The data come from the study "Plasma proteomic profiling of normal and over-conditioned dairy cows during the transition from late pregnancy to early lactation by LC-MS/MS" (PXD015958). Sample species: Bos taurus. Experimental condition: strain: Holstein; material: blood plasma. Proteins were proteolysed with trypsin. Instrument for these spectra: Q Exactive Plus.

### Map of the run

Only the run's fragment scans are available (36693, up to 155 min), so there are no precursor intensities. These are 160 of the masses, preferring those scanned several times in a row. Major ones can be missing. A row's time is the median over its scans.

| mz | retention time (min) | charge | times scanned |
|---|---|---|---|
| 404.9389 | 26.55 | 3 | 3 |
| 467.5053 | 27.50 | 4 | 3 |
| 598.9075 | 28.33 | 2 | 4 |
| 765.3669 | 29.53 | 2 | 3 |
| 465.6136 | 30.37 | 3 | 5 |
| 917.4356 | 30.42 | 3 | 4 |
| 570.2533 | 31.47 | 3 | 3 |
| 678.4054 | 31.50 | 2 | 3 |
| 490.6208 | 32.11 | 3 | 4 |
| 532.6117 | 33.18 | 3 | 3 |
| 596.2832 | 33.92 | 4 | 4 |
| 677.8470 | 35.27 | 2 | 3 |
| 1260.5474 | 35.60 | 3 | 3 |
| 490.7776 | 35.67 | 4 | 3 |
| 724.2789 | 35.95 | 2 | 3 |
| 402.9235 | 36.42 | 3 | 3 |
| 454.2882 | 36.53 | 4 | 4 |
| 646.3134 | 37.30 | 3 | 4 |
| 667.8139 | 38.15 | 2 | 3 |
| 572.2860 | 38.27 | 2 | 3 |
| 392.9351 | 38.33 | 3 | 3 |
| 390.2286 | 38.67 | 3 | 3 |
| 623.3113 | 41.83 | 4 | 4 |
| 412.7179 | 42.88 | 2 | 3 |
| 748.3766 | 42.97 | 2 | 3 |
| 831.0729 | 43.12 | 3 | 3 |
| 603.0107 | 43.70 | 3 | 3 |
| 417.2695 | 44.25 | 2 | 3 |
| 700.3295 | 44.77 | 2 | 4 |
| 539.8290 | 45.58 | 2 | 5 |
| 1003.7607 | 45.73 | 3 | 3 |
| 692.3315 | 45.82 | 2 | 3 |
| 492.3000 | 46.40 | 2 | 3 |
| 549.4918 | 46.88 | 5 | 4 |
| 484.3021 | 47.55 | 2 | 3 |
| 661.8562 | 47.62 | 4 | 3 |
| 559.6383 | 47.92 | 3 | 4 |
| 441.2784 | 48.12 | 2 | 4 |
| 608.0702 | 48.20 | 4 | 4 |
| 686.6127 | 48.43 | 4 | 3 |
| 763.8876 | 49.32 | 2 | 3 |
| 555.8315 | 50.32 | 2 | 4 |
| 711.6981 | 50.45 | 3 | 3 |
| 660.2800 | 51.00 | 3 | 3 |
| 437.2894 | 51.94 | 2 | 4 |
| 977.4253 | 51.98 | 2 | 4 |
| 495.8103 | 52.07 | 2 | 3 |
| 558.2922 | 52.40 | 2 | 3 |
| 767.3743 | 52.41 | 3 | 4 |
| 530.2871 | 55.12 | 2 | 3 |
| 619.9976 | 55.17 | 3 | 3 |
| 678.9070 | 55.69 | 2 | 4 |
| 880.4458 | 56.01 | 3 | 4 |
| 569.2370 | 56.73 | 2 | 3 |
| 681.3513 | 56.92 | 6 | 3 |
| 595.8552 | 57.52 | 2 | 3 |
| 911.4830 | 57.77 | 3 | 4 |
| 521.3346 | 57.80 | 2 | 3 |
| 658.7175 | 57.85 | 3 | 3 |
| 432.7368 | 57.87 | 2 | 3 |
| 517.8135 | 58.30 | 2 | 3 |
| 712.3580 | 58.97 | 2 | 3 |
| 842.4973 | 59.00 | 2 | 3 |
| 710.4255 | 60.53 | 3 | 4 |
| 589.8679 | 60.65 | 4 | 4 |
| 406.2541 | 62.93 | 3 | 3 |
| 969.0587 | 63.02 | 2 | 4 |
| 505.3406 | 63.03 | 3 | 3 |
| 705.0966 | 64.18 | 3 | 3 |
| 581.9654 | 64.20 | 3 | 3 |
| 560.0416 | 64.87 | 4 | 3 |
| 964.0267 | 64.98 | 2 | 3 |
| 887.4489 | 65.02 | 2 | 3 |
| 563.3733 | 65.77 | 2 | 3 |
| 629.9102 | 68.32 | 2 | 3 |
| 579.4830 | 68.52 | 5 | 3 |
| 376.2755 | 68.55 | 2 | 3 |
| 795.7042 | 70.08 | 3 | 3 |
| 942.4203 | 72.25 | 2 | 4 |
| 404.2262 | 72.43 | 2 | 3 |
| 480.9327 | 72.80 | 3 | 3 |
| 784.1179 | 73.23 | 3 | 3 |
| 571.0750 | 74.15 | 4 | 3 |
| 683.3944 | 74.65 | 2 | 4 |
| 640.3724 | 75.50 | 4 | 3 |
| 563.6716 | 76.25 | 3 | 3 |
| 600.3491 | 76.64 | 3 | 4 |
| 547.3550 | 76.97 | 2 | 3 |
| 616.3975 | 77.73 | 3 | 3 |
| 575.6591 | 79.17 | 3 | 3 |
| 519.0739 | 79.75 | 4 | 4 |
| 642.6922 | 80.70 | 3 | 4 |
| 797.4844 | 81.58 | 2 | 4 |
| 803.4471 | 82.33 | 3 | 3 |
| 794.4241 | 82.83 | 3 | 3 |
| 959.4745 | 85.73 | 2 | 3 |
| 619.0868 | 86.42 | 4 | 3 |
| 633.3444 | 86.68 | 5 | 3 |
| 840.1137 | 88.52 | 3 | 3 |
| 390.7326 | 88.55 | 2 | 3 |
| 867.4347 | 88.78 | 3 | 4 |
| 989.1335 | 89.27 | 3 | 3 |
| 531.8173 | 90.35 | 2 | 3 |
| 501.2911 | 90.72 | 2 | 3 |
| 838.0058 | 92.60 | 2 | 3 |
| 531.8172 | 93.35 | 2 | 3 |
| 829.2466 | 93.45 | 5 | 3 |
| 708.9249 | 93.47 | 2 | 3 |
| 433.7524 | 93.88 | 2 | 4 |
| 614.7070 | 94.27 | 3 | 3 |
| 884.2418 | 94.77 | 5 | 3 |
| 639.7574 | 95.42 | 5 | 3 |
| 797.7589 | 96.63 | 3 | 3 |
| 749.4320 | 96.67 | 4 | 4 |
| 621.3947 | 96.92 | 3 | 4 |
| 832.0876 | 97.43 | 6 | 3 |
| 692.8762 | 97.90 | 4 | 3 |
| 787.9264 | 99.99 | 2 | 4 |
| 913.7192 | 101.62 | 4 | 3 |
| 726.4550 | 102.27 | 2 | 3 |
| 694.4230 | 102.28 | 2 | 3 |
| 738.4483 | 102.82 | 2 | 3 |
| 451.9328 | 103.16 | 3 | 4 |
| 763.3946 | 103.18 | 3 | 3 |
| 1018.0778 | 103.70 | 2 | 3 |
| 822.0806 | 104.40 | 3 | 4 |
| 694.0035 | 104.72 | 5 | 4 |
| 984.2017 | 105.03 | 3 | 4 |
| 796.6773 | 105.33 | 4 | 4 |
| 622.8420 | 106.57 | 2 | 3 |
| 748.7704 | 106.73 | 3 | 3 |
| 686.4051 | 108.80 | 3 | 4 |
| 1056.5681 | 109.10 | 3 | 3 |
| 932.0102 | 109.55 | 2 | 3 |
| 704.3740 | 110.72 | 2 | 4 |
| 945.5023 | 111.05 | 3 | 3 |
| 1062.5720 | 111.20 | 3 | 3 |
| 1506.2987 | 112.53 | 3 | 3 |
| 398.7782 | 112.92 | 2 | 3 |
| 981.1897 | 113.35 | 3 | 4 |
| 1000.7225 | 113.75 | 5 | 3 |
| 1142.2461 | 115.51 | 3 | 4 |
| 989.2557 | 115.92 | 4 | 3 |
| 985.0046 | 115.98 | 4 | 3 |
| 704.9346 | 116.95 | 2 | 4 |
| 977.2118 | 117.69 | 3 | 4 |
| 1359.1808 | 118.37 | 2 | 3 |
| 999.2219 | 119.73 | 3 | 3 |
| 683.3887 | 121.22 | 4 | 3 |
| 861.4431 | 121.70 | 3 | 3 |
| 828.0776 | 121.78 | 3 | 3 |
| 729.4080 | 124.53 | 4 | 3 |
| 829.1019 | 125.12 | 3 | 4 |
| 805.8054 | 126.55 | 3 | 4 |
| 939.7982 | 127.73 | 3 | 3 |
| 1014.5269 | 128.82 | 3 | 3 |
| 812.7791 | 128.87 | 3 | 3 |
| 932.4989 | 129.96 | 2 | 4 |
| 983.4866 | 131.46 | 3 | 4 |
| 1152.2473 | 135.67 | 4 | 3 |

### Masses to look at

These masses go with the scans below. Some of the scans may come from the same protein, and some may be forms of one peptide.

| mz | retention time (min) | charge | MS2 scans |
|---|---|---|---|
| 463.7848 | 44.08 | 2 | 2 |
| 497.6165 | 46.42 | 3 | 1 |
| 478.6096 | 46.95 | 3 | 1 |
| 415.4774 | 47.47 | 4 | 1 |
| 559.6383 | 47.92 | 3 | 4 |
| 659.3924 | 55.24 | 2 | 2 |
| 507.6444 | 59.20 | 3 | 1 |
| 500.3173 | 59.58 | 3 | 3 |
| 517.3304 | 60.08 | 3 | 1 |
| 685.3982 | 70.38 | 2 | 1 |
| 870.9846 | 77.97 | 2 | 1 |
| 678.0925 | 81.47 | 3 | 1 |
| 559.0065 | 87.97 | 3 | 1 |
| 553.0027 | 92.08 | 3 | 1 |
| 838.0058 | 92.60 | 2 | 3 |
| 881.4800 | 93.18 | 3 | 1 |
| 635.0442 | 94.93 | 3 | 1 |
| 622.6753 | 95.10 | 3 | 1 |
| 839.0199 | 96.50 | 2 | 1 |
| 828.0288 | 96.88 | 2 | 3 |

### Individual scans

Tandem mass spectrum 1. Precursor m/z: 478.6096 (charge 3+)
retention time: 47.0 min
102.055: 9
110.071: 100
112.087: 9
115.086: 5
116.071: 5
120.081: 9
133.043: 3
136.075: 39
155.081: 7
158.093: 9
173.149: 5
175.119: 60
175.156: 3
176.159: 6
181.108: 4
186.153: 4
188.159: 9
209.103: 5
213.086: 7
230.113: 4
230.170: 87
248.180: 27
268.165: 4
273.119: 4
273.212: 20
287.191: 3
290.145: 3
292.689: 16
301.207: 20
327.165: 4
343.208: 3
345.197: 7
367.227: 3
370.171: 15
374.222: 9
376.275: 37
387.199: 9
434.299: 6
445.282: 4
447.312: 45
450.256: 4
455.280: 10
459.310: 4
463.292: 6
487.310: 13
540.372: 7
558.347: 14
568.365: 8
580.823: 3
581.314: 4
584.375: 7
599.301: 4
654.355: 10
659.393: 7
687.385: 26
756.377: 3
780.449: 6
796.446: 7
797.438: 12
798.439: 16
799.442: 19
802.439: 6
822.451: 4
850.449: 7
Proposed peptide: (tmt)-GSLAEYHAK(tmt) [confident, 99%]
Fragment assignments: [(102.06, "imm E"), (110.07, "imm H"), (136.08, "imm Y"), (230.17, "intact tag"), (287.19, "b1"), (292.69, "y3++"), (374.22, "b2"), (376.28, "y1"), (447.31, "y2"), (459.31, "a3"), (487.31, "b3"), (558.35, "b4"), (584.38, "y3"), (659.39, "a5"), (687.39, "b5"), (822.45, "a6"), (850.45, "b6")]

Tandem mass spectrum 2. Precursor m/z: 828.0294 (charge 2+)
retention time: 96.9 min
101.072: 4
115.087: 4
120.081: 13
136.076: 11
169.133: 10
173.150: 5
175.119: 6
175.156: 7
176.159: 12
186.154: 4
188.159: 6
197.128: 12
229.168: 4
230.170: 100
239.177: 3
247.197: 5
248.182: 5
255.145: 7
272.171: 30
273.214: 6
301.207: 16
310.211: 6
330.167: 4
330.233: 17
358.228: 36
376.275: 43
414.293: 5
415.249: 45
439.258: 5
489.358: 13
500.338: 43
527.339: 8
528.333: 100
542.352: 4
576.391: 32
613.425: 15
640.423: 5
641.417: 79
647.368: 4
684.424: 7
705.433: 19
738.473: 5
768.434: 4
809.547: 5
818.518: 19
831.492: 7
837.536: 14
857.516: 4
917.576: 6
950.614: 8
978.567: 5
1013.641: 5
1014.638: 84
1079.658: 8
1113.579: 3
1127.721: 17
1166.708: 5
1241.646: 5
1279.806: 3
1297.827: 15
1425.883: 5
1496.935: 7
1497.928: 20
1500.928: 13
Proposed peptide: (tmt)-QGLLPVLESLK(tmt) [confident, 99%]
Fragment assignments: [(101.07, "imm Q"), (169.13, "int. PV-CO"), (197.13, "int. PV"), (230.17, "intact tag"), (310.21, "int. LPV"), (330.17, "int. LES"), (330.23, "a1"), (358.23, "b1"), (376.28, "y1"), (415.25, "b2"), (439.26, "int. PVLE"), (489.36, "y2"), (500.34, "a3"), (528.33, "b3"), (576.39, "y3"), (613.43, "a4"), (641.42, "b4"), (705.43, "y4"), (738.47, "b5"), (809.55, "a6"), (818.52, "y5"), (837.54, "b6"), (950.61, "b7"), (1014.64, "y7"), (1079.66, "b8"), (1127.72, "y8"), (1297.83, "y10")]

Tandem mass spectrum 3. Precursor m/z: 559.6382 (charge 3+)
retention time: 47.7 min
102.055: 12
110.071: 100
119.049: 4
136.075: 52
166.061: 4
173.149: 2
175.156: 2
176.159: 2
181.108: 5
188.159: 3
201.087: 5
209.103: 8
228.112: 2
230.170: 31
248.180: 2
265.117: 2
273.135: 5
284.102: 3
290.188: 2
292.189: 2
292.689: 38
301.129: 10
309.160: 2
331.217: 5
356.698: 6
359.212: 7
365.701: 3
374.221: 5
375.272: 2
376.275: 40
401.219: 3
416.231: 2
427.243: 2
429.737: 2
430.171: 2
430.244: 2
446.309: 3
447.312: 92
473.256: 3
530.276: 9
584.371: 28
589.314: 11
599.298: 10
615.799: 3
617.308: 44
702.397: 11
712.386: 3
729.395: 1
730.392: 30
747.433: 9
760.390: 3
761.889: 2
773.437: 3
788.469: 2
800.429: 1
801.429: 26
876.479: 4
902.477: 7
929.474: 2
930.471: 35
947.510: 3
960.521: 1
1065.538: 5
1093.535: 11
Compared with scan 1, the neutral mass is about 243.09 Da heavier. Shared peaks include that scan's y1, y2, y3 and y3++. Moved by the same mass: scan 1's b1 to 530.28 (b4 here), b2 to 617.31 (b5 here), b3 to 730.39 (b6 here), b4 to 801.43 (b7 here), b5 to 930.47 (b8 here).
Proposed peptide: (tmt)-EGGGSLAEYHAK(tmt) [confident, 99%]
Fragment assignments: [(102.06, "imm E"), (110.07, "imm H"), (136.08, "imm Y"), (181.11, "int. HA-CO"), (201.09, "int. AE"), (209.10, "int. HA"), (230.17, "intact tag"), (273.14, "int. YH-CO"), (292.69, "y3++"), (301.13, "int. YH"), (331.22, "a1"), (359.21, "b1"), (374.22, "y4++"), (376.28, "y1"), (416.23, "b2"), (429.74, "y5-H2O++"), (430.17, "int. EYH"), (447.31, "y2"), (473.26, "b3"), (530.28, "b4"), (584.37, "y3"), (589.31, "a5"), (599.30, "b5-H2O"), (615.80, "b10++"), (617.31, "b5"), (702.40, "a6"), (712.39, "b6-H2O"), (730.39, "b6"), (747.43, "y4"), (773.44, "a7"), (801.43, "b7"), (876.48, "y5"), (902.48, "a8"), (930.47, "b8"), (947.51, "y6"), (1065.54, "a9"), (1093.54, "b9")]

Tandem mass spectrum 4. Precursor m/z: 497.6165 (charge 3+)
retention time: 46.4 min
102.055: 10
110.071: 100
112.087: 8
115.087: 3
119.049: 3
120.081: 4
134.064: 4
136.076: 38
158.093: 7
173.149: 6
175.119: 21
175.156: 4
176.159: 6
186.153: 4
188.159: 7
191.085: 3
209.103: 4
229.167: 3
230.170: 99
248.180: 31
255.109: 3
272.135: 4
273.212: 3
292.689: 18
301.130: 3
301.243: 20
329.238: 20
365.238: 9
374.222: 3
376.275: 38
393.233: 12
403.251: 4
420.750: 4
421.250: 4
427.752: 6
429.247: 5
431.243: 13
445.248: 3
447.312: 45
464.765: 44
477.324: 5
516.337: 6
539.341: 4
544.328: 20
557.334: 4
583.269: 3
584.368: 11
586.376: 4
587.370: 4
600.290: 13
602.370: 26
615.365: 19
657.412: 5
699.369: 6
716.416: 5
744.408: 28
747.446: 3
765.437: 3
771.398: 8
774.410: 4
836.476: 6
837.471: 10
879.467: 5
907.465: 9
Against scan 1, the neutral mass is about 57.02 Da heavier. Recurring here: scan 1's y1, y2, y3 and y3++. Shifted by that mass: that scan's b2 to 431.24 (b3 here), b3 to 544.33 (b4 here), b4 to 615.37 (b5 here), b5 to 744.41 (b6 here), b6 to 907.47 (b7 here).
Proposed peptide: (tmt)-GGSLAEYHAK(tmt) [confident, 99%]
Fragment assignments: [(102.06, "imm E"), (110.07, "imm H"), (136.08, "imm Y"), (209.10, "int. HA"), (230.17, "intact tag"), (292.69, "y3++"), (301.13, "int. YH"), (374.22, "y4++"), (376.28, "y1"), (403.25, "a3"), (431.24, "b3"), (447.31, "y2"), (516.34, "a4"), (544.33, "b4"), (584.37, "y3"), (587.37, "a5"), (615.37, "b5"), (716.42, "a6"), (744.41, "b6"), (907.47, "b7")]

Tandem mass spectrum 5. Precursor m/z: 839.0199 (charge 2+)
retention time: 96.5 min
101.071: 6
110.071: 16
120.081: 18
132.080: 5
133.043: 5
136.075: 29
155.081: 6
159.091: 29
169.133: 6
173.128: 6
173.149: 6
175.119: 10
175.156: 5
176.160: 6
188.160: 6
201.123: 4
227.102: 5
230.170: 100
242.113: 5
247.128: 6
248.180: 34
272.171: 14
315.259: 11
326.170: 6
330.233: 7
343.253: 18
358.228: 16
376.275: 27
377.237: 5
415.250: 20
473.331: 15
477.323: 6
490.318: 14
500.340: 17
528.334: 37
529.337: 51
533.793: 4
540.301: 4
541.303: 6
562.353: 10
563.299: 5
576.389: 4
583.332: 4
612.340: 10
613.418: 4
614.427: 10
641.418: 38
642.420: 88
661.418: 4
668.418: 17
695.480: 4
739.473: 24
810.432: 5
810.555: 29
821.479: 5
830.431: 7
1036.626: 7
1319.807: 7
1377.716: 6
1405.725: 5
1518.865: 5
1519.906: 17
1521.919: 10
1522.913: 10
Compared with scan 2, this peptide measures about 21.98 Da heavier. The peaks in common include scan 2's b1, b2, b3, b4, y1 and y3. Moved by the same mass: scan 2's y7 to 1036.63, y10 to 1319.81.
Proposed peptide: (tmt)-QGLLPVLESLK(tmt) plus a sodium ion in place of a proton (+21.982 Da), site not determined [fairly confident, 90%]
Fragment assignments: [(101.07, "imm Q"), (230.17, "intact tag"), (330.23, "a1"), (358.23, "b1"), (376.28, "y1"), (415.25, "b2"), (500.34, "a3"), (528.33, "b3"), (576.39, "y3"), (641.42, "b4"), (1036.63, "y7"), (1319.81, "y10")]

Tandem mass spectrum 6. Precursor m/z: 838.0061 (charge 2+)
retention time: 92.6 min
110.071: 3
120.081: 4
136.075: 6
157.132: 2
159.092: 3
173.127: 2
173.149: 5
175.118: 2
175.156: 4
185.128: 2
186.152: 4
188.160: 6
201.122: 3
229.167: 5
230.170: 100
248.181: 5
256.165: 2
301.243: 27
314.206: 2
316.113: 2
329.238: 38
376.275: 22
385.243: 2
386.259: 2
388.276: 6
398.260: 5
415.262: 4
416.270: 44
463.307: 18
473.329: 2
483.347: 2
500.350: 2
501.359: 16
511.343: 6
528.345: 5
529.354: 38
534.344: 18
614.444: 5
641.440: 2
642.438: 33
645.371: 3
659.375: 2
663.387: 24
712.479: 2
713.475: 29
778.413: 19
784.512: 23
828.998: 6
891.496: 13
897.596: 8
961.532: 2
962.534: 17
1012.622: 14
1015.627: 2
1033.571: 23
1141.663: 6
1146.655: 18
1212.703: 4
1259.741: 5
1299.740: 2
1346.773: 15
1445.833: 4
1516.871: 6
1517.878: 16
Proposed peptide: (tmt)-VSILAAIDEASK(tmt) [confident, 99%]
Fragment assignments: [(157.13, "int. LA-CO"), (173.13, "int. SI-CO"), (185.13, "int. LA"), (201.12, "int. SI"), (230.17, "intact tag"), (256.17, "int. LAA"), (301.24, "a1"), (314.21, "int. SIL"), (316.11, "int. DEA"), (329.24, "b1"), (376.28, "y1"), (385.24, "int. SILA"), (388.28, "a2"), (398.26, "b2-H2O"), (416.27, "b2"), (463.31, "y2"), (501.36, "a3"), (511.34, "b3-H2O"), (529.35, "b3"), (534.34, "y3"), (614.44, "a4"), (642.44, "b4"), (645.37, "y4-H2O"), (663.39, "y4"), (713.48, "b5"), (778.41, "y5"), (784.51, "b6"), (829.00, "precursor-H2O++"), (891.50, "y6"), (897.60, "b7"), (962.53, "y7"), (1012.62, "b8"), (1033.57, "y8"), (1141.66, "b9"), (1146.66, "y9"), (1212.70, "b10"), (1259.74, "y10"), (1299.74, "b11"), (1346.77, "y11")]

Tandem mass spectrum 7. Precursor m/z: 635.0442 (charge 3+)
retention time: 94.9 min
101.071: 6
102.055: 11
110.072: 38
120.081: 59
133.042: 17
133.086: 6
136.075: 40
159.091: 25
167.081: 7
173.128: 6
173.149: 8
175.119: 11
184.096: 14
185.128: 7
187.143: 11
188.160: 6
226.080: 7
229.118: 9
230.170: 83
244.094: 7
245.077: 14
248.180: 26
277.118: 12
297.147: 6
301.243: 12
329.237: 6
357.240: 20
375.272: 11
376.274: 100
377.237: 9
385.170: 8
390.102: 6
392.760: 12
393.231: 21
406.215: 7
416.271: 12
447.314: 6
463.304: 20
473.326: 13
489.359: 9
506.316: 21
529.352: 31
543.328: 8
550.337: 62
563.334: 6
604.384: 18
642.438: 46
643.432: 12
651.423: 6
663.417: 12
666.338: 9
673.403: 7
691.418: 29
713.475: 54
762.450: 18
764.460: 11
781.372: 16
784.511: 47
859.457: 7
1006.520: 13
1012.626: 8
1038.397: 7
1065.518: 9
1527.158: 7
Against scan 6, the neutral mass is about 228.11 Da heavier. Recurring here: that scan's b1, b2, b3, b4, b5, b6, b8 and y1. Moved by the same mass: that scan's y2 to 691.42 (y3 here), y3 to 762.45 (y4 here), y5 to 1006.52 (y6 here).
Proposed peptide: (tmt)-VSILAAIDEASK(succ)K(tmt) [fairly confident, 90%]
Fragment assignments: [(102.06, "imm E"), (230.17, "intact tag"), (301.24, "a1"), (329.24, "b1"), (376.27, "y1"), (416.27, "b2"), (529.35, "b3"), (604.38, "y2"), (642.44, "b4"), (673.40, "y3-H2O"), (691.42, "y3"), (713.48, "b5"), (762.45, "y4"), (784.51, "b6"), (1006.52, "y6"), (1012.63, "b8")]

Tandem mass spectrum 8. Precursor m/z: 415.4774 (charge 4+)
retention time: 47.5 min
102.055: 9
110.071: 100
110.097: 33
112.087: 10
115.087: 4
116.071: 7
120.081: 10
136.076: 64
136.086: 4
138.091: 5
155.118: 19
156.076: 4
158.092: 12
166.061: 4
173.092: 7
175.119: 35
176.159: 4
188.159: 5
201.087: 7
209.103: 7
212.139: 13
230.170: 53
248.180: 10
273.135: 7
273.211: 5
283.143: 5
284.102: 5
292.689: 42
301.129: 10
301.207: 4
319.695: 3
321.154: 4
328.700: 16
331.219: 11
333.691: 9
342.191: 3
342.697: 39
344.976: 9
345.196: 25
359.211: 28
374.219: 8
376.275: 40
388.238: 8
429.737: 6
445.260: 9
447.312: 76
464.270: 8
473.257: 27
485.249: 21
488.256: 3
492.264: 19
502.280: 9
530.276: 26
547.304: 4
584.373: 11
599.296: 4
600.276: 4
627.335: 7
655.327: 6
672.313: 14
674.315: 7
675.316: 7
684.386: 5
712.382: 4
Compared with scan 3, this peptide measures about 18.01 Da lighter. Shared peaks include that scan's b1, b3, b4, y1, y2, y3, y3++ and y4++.
Proposed peptide: (tmt)-EGGGSLAE(-h2o)YHAK(tmt) [leaning, 80%]; alternatively (tmt)-EGGGS(-h2o)LAEYHAK(tmt) [doubtful, 10%]
Fragment assignments, taking the likeliest candidate: [(102.06, "imm E"), (110.07, "imm H"), (136.08, "imm Y"), (209.10, "int. HA"), (230.17, "intact tag"), (273.14, "int. YH-CO"), (292.69, "y3++"), (301.13, "int. YH"), (331.22, "a1"), (359.21, "b1"), (374.22, "y4++"), (376.28, "y1"), (388.24, "a2"), (429.74, "y5++"), (445.26, "a3"), (447.31, "y2"), (473.26, "b3"), (502.28, "a4"), (530.28, "b4"), (584.37, "y3"), (599.30, "b5-H2O"), (712.38, "b6-H2O")]

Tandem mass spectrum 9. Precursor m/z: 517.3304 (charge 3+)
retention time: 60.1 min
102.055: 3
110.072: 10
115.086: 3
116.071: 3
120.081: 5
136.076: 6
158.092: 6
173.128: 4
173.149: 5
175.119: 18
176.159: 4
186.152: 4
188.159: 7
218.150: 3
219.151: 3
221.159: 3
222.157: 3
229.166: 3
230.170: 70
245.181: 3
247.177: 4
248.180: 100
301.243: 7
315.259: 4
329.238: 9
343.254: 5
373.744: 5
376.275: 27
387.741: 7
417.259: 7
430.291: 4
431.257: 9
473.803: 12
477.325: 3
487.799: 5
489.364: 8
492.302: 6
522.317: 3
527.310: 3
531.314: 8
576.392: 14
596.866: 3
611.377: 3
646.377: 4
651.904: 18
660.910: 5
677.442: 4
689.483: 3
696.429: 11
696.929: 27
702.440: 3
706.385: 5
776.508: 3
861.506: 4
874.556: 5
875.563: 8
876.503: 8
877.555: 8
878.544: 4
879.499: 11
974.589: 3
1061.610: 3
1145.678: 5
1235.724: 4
Proposed peptide: (tmt)-VFSQLGSLLK(tmt) [tentative, 50%]; alternatively (tmt)-VFSQLGLSLK(tmt) [tentative, 40%]
Fragment assignments, taking the likeliest candidate: [(120.08, "imm F"), (230.17, "intact tag"), (245.18, "y2++"), (301.24, "a1"), (329.24, "b1"), (376.28, "y1"), (430.29, "y6++"), (489.36, "y2"), (611.38, "y9++"), (689.48, "y4"), (861.51, "b6"), (1061.61, "b8")]

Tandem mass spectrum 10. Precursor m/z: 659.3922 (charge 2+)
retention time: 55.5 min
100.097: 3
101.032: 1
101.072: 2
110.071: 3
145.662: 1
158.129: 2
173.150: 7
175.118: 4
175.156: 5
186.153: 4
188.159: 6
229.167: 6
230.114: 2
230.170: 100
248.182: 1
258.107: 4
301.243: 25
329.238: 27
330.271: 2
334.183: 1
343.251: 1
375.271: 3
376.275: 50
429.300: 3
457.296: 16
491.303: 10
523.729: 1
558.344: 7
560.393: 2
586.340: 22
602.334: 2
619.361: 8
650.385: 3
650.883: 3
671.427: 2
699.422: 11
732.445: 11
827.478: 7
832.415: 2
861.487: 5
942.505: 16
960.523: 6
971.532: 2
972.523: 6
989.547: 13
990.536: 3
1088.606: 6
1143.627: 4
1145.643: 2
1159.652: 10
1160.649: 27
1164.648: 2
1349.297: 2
Proposed peptide: (tmt)-VQELQDK(tmt) [confident, 99%]
Fragment assignments: [(101.07, "imm Q"), (230.11, "int. QE-CO"), (230.17, "intact tag"), (258.11, "int. QE"), (301.24, "a1"), (329.24, "b1"), (376.28, "y1"), (429.30, "a2"), (457.30, "b2"), (491.30, "y2"), (558.34, "a3"), (586.34, "b3"), (602.33, "y3-NH3"), (619.36, "y3"), (650.39, "precursor-H2O++"), (650.88, "precursor-NH3++"), (671.43, "a4"), (699.42, "b4"), (732.45, "y4"), (827.48, "b5"), (861.49, "y5"), (942.51, "b6"), (971.53, "y6-H2O"), (972.52, "y6-NH3"), (989.55, "y6")]

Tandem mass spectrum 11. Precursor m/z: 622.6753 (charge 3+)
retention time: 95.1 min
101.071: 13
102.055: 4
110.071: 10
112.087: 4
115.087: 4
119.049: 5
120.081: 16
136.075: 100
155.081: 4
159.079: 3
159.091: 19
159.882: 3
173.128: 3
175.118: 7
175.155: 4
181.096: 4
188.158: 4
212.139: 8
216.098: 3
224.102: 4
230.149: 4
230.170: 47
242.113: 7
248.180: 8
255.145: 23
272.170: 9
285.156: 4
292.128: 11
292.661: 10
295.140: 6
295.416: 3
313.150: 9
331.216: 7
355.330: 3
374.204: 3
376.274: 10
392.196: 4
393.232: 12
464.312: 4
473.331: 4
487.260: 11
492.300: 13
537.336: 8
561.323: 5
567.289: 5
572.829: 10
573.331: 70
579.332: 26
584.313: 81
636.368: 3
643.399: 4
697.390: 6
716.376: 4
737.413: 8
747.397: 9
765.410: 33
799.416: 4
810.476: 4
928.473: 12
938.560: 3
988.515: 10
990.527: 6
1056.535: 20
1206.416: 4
Proposed peptide: (tmt)-YVSWYQLIPGSAPR [confident, 99%]
Fragment assignments: [(101.07, "imm Q"), (112.09, "imm R-NH3"), (136.08, "imm Y"), (155.08, "int. PG"), (159.09, "imm W"), (175.12, "y1"), (216.10, "int. GSA"), (224.10, "int. PGS-H2O"), (230.17, "intact tag"), (242.11, "int. PGS"), (255.15, "y2-NH3"), (272.17, "y2"), (292.13, "int. YQ"), (292.66, "y6++"), (313.15, "int. PGSA"), (393.23, "b1"), (487.26, "y5"), (492.30, "b2"), (561.32, "b3-H2O"), (567.29, "y6-NH3"), (579.33, "b3"), (584.31, "y6"), (697.39, "y7"), (737.41, "a4"), (747.40, "b4-H2O"), (765.41, "b4"), (810.48, "y8"), (928.47, "b5"), (1056.54, "b6")]

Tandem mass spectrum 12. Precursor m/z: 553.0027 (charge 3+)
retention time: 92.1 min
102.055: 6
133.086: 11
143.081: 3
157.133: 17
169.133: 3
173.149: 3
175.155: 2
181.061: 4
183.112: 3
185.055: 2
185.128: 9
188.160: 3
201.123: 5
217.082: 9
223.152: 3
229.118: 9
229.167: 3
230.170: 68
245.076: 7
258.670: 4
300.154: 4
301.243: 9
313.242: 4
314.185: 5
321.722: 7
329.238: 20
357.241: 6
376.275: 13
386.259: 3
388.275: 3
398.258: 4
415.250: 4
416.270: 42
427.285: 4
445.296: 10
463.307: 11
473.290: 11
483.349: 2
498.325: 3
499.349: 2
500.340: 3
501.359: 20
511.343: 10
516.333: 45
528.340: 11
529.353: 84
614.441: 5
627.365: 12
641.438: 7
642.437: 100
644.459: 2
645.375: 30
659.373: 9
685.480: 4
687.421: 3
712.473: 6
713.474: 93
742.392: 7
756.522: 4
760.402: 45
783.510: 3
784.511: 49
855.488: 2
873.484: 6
Relative to scan 6, the neutral mass is about 18.01 Da lighter. Shared peaks include scan 6's b1, b2, b3, b4, b5, b6 and y1. Moved by the same mass: that scan's y2 to 445.30, y3 to 516.33, y4 to 645.38, y5 to 760.40, y6 to 873.48.
Proposed peptide: (tmt)-VSILAAIDEAS(-h2o)K(tmt) [fairly confident, 90%]
Fragment assignments: [(102.06, "imm E"), (143.08, "int. AA"), (157.13, "int. LA-CO"), (183.11, "int. SI-H2O"), (185.13, "int. LA"), (201.12, "int. SI"), (217.08, "int. DE-CO"), (223.15, "y2++"), (229.12, "int. ID"), (230.17, "intact tag"), (245.08, "int. DE"), (258.67, "y3++"), (300.15, "int. AID"), (301.24, "a1"), (314.19, "y4-H2O++"), (329.24, "b1"), (376.28, "y1"), (388.28, "a2"), (398.26, "b2-H2O"), (416.27, "b2"), (427.29, "y2-H2O"), (445.30, "y2"), (498.33, "y3-H2O"), (501.36, "a3"), (511.34, "b3-H2O"), (516.33, "y3"), (529.35, "b3"), (614.44, "a4"), (627.37, "y4-H2O"), (642.44, "b4"), (645.38, "y4"), (685.48, "a5"), (713.47, "b5"), (742.39, "y5-H2O"), (760.40, "y5"), (784.51, "b6"), (873.48, "y6")]

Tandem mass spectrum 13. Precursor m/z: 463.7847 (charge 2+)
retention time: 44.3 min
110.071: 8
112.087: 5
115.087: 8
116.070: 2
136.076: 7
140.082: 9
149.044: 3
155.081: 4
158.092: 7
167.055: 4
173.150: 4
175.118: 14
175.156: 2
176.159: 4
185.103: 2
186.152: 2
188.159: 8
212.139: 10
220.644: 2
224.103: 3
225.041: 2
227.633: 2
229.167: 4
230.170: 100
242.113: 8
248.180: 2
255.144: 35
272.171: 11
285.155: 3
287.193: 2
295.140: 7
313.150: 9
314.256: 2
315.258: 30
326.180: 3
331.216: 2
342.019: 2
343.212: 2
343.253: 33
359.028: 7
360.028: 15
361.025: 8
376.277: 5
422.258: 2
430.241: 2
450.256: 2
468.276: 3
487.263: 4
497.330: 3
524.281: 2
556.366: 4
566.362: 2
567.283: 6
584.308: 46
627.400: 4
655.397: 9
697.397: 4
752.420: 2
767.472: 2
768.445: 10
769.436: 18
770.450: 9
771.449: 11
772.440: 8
Relative to scan 11, the neutral mass is about 939.45 Da lighter. Shared peaks include scan 11's y1, y2, y5 and y6.
Proposed peptide: (tmt)-IPGSAPR [confident, 99%]
Fragment assignments: [(112.09, "imm R-NH3"), (158.09, "y1-NH3"), (175.12, "y1"), (224.10, "int. PGS-H2O"), (230.17, "intact tag"), (242.11, "int. PGS"), (255.14, "y2-NH3"), (272.17, "y2"), (313.15, "int. PGSA"), (315.26, "a1"), (326.18, "y3-NH3"), (343.21, "y3"), (343.25, "b1"), (430.24, "y4"), (487.26, "y5"), (497.33, "b3"), (567.28, "y6-NH3"), (584.31, "y6"), (627.40, "a5"), (655.40, "b5")]

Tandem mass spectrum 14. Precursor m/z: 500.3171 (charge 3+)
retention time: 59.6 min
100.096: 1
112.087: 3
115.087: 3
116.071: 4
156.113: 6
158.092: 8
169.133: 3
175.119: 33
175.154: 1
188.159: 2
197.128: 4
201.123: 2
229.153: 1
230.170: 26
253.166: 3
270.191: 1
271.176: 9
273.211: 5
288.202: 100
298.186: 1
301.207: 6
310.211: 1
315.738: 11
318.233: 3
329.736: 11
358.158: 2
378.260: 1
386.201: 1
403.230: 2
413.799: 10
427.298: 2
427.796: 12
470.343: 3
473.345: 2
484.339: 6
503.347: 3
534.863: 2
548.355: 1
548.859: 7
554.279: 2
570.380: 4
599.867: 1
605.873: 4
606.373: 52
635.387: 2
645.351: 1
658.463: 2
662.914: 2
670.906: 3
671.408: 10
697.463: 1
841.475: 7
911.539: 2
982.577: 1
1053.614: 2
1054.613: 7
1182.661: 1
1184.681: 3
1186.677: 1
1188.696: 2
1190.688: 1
Proposed peptide: (tmt)-AK(tmt)PVLEDLR [confident, 99%]
Fragment assignments: [(112.09, "imm R-NH3"), (158.09, "y1-NH3"), (169.13, "int. PV-CO"), (175.12, "y1"), (197.13, "int. PV"), (230.17, "intact tag"), (270.19, "y2-H2O"), (271.18, "y2-NH3"), (273.21, "a1"), (288.20, "y2"), (301.21, "b1"), (310.21, "int. PVL"), (329.74, "b2++"), (358.16, "int. LED"), (378.26, "b3++"), (386.20, "y3-NH3"), (403.23, "y3"), (427.80, "b4++"), (484.34, "b5++"), (548.86, "b6++"), (554.28, "int. PVLED"), (599.87, "y8++"), (606.37, "b7++"), (645.35, "y5"), (658.46, "b2"), (662.91, "b8++"), (841.48, "y7")]

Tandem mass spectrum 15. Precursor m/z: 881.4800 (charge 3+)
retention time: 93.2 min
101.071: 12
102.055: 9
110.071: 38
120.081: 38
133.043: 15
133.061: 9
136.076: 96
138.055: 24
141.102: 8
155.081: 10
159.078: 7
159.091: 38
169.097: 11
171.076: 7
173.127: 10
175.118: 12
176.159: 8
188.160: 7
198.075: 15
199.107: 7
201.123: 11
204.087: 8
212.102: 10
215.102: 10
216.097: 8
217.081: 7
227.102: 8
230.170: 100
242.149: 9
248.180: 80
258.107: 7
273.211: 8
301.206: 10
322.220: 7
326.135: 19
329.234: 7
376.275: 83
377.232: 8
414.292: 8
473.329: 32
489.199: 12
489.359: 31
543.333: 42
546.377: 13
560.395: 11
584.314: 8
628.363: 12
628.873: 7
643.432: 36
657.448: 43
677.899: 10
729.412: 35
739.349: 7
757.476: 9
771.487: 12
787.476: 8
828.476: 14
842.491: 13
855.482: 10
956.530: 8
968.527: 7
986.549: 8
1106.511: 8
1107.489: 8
Proposed peptide: (tmt)-ALEWLGGISSGGSTYYNPALK(tmt) [confident, 99%]
Fragment assignments: [(102.06, "imm E"), (136.08, "imm Y"), (159.09, "imm W"), (230.17, "intact tag"), (273.21, "a1"), (301.21, "b1"), (376.28, "y1"), (414.29, "b2"), (489.36, "y2"), (543.33, "b3"), (560.40, "y3"), (657.45, "y4"), (729.41, "b4"), (771.49, "y5"), (842.49, "b5"), (956.53, "b7")]

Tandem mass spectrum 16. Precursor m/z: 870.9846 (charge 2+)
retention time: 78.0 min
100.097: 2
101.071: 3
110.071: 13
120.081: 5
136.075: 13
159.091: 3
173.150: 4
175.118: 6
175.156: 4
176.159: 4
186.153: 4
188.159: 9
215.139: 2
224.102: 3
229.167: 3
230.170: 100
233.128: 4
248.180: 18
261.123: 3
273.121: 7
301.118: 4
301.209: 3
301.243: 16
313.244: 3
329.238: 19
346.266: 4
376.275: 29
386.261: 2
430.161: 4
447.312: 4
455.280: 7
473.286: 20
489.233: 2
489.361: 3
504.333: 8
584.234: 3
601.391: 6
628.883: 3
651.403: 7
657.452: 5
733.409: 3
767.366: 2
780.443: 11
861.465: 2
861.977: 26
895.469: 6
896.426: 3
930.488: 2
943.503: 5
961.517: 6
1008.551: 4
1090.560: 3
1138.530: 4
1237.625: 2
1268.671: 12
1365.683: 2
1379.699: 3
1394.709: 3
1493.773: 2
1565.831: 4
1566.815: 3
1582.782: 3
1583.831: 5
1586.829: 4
Proposed peptide: unidentified

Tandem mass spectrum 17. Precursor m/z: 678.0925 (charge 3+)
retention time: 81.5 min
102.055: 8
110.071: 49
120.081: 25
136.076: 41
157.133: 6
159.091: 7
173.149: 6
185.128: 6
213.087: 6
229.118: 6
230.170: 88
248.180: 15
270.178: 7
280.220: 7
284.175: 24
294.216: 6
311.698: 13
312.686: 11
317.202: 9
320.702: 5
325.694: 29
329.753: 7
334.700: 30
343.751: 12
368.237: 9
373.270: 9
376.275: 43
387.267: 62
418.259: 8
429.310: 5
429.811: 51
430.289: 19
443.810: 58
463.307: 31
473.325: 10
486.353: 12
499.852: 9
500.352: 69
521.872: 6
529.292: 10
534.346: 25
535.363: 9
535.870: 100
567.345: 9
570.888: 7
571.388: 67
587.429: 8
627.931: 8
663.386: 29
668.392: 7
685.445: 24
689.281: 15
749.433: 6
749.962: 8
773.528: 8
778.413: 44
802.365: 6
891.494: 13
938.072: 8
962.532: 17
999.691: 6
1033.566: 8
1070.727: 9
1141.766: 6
Relative to scan 6, this peptide measures about 357.26 Da heavier. Recurring here: scan 6's y1, y2, y3, y4, y5, y6, y7 and y8. Moved by the same mass: that scan's b2 to 773.53 (b3 here), b4 to 999.69 (b5 here), b5 to 1070.73 (b6 here), b6 to 1141.77 (b7 here).
Proposed peptide: (tmt)-K(tmt)VSILAAIDEASK(tmt) [confident, 99%]
Fragment assignments: [(102.06, "imm E"), (157.13, "int. LA-CO"), (185.13, "int. LA"), (229.12, "int. ID"), (230.17, "intact tag"), (294.22, "b1++"), (343.75, "b2++"), (376.28, "y1"), (387.27, "b3++"), (443.81, "b4++"), (463.31, "y2"), (500.35, "b5++"), (534.35, "y3"), (535.87, "b6++"), (571.39, "b7++"), (587.43, "b1"), (627.93, "b8++"), (663.39, "y4"), (685.45, "b9++"), (749.96, "b10++"), (773.53, "b3"), (778.41, "y5"), (891.49, "y6"), (962.53, "y7"), (999.69, "b5"), (1033.57, "y8"), (1070.73, "b6"), (1141.77, "b7")]

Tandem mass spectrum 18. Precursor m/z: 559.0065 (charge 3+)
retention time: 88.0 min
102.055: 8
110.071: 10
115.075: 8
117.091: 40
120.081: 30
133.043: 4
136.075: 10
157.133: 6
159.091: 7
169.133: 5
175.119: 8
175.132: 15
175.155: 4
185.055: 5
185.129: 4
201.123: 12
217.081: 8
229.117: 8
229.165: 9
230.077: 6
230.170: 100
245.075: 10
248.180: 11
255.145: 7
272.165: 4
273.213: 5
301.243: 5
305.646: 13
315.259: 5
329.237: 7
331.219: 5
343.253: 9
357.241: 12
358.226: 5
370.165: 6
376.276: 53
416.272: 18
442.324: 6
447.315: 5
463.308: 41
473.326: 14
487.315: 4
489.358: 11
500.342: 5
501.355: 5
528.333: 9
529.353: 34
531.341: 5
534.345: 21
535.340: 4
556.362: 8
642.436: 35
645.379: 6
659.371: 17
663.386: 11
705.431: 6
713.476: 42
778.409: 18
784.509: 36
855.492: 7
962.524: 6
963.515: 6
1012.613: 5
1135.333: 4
Same neutral mass as scan 6, at another charge, but 5 min earlier. Recurring here: that scan's b6, b8, y1, y2, y3, y4, y5 and y7.
Proposed peptide: (tmt)-VSILAAIDEASK(tmt) [confident, 99%]
Fragment assignments: [(102.06, "imm E"), (157.13, "int. LA-CO"), (185.13, "int. LA"), (201.12, "int. SI"), (217.08, "int. DE-CO"), (229.12, "int. ID"), (230.17, "intact tag"), (245.08, "int. DE"), (301.24, "a1"), (329.24, "b1"), (376.28, "y1"), (416.27, "b2"), (463.31, "y2"), (501.36, "a3"), (529.35, "b3"), (534.35, "y3"), (642.44, "b4"), (645.38, "y4-H2O"), (663.39, "y4"), (713.48, "b5"), (778.41, "y5"), (784.51, "b6"), (962.52, "y7"), (1012.61, "b8")]

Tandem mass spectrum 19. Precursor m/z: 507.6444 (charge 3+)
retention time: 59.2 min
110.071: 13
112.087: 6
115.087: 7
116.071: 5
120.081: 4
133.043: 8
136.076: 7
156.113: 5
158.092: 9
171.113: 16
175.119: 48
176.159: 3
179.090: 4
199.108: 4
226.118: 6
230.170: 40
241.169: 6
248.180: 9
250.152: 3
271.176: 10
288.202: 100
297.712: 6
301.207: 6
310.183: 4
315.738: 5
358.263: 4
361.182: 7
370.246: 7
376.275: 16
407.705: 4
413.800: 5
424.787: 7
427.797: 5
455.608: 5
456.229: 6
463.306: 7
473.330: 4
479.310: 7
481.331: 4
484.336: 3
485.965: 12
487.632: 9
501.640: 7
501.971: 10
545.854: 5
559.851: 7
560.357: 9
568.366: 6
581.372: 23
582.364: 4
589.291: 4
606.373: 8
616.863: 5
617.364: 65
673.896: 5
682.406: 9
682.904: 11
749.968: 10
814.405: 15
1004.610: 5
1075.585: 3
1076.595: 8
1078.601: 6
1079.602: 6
Relative to scan 14, this peptide measures about 21.98 Da heavier. The peaks in common include scan 14's b1, b4++, b5++, y1 and y2. Shifted by that mass, divided by the ion's charge: scan 14's b6++ to 559.85, b7++ to 617.36.
Proposed peptide: (tmt)-AK(tmt)PVLEDLR, carrying a sodium ion in place of a proton (+21.982 Da) at an undetermined site [fairly confident, 90%]
Fragment assignments: [(112.09, "imm R-NH3"), (158.09, "y1-NH3"), (175.12, "y1"), (230.17, "intact tag"), (271.18, "y2-NH3"), (288.20, "y2"), (301.21, "b1"), (427.80, "b4++"), (484.34, "b5++"), (501.64, "precursor-H2O+++"), (501.97, "precursor-NH3+++"), (559.85, "b6++"), (560.36, "b6++ isotope"), (617.36, "b7++")]

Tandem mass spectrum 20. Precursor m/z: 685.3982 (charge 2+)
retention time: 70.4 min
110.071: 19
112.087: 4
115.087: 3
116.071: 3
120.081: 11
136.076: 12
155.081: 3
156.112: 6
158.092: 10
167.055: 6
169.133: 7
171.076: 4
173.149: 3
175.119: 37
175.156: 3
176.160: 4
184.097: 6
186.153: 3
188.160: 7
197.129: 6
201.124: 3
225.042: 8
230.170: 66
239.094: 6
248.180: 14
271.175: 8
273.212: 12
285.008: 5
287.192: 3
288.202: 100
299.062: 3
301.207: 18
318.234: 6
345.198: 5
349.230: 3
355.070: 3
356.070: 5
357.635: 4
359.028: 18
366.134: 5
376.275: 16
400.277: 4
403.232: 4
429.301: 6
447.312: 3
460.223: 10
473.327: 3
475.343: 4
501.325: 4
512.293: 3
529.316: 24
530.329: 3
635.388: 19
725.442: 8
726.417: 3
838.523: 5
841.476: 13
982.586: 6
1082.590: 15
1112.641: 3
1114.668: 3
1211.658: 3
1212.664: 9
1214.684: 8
Compared with scan 14, this peptide measures about 129.15 Da lighter. Recurring here: that scan's b1, y1, y2, y3 and y7. Moved by the same mass: that scan's b2 to 529.32.
Proposed peptide: (tmt)-AK(succ)PVLEDLR [fairly confident, 90%]
Fragment assignments: [(112.09, "imm R-NH3"), (158.09, "y1-NH3"), (169.13, "int. PV-CO"), (175.12, "y1"), (197.13, "int. PV"), (230.17, "intact tag"), (271.18, "y2-NH3"), (273.21, "a1"), (288.20, "y2"), (301.21, "b1"), (403.23, "y3"), (501.33, "a2"), (512.29, "b2-NH3"), (529.32, "b2"), (725.44, "b4"), (726.42, "y6-H2O"), (838.52, "b5"), (841.48, "y7"), (1082.59, "b7")]

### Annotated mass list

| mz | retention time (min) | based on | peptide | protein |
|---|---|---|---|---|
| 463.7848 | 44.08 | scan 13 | (tmt)-IPGSAPR | IGL@ |
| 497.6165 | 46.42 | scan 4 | (tmt)-GGSLAEYHAK(tmt) | APOA1 |
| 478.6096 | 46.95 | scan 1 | (tmt)-GSLAEYHAK(tmt) | APOA1 |
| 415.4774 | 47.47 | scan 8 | (tmt)-EGGGSLAE(-h2o)YHAK(tmt) (site uncertain) | APOA1 |
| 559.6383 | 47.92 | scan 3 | (tmt)-EGGGSLAEYHAK(tmt) | APOA1 |
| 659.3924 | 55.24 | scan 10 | (tmt)-VQELQDK(tmt) | APOA1 |
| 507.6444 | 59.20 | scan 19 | (tmt)-AK(tmt)PVLEDLR with a sodium ion in place of a proton (+21.982 Da) (unlocalised) | APOA1 |
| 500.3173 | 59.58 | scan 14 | (tmt)-AK(tmt)PVLEDLR | APOA1 |
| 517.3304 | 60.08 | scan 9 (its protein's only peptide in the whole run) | (tmt)-VFSQLGSLLK(tmt) (only a guess) | NDUFAF7, if the peptide is right (rests on one peptide) |
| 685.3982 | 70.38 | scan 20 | (tmt)-AK(succ)PVLEDLR | APOA1 |
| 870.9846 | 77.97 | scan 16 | unknown | - |
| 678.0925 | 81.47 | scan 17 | (tmt)-K(tmt)VSILAAIDEASK(tmt) | APOA1 |
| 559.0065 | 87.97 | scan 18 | (tmt)-VSILAAIDEASK(tmt) | APOA1 |
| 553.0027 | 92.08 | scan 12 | (tmt)-VSILAAIDEAS(-h2o)K(tmt) | APOA1 |
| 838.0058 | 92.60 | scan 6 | (tmt)-VSILAAIDEASK(tmt) | APOA1 |
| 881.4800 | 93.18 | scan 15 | (tmt)-ALEWLGGISSGGSTYYNPALK(tmt) | Ig-like domain-containing protein (A0ABI0NJN8) |
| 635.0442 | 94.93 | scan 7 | (tmt)-VSILAAIDEASK(succ)K(tmt) | APOA1 |
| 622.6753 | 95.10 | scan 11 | (tmt)-YVSWYQLIPGSAPR | IGL@ |
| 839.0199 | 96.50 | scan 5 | (tmt)-QGLLPVLESLK(tmt) with a sodium ion in place of a proton (+21.982 Da) (unlocalised) | APOA1 |
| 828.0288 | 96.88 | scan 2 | (tmt)-QGLLPVLESLK(tmt) | APOA1 |

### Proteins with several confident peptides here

- Scans 1, 2, 3, 4, 5, 6, 7, 8, 10, 12, 14, 17, 18, 19 and 20: 9 peptides of Apolipoprotein A-I (APOA1, P15497). These scans cover residues 157-163, 206-217 and 229-261 of its 265 residues.
- Scans 11 and 13: 2 peptides of IGL@ protein (IGL@, Q3T101). These scans cover residues 52-65 of its 235 residues.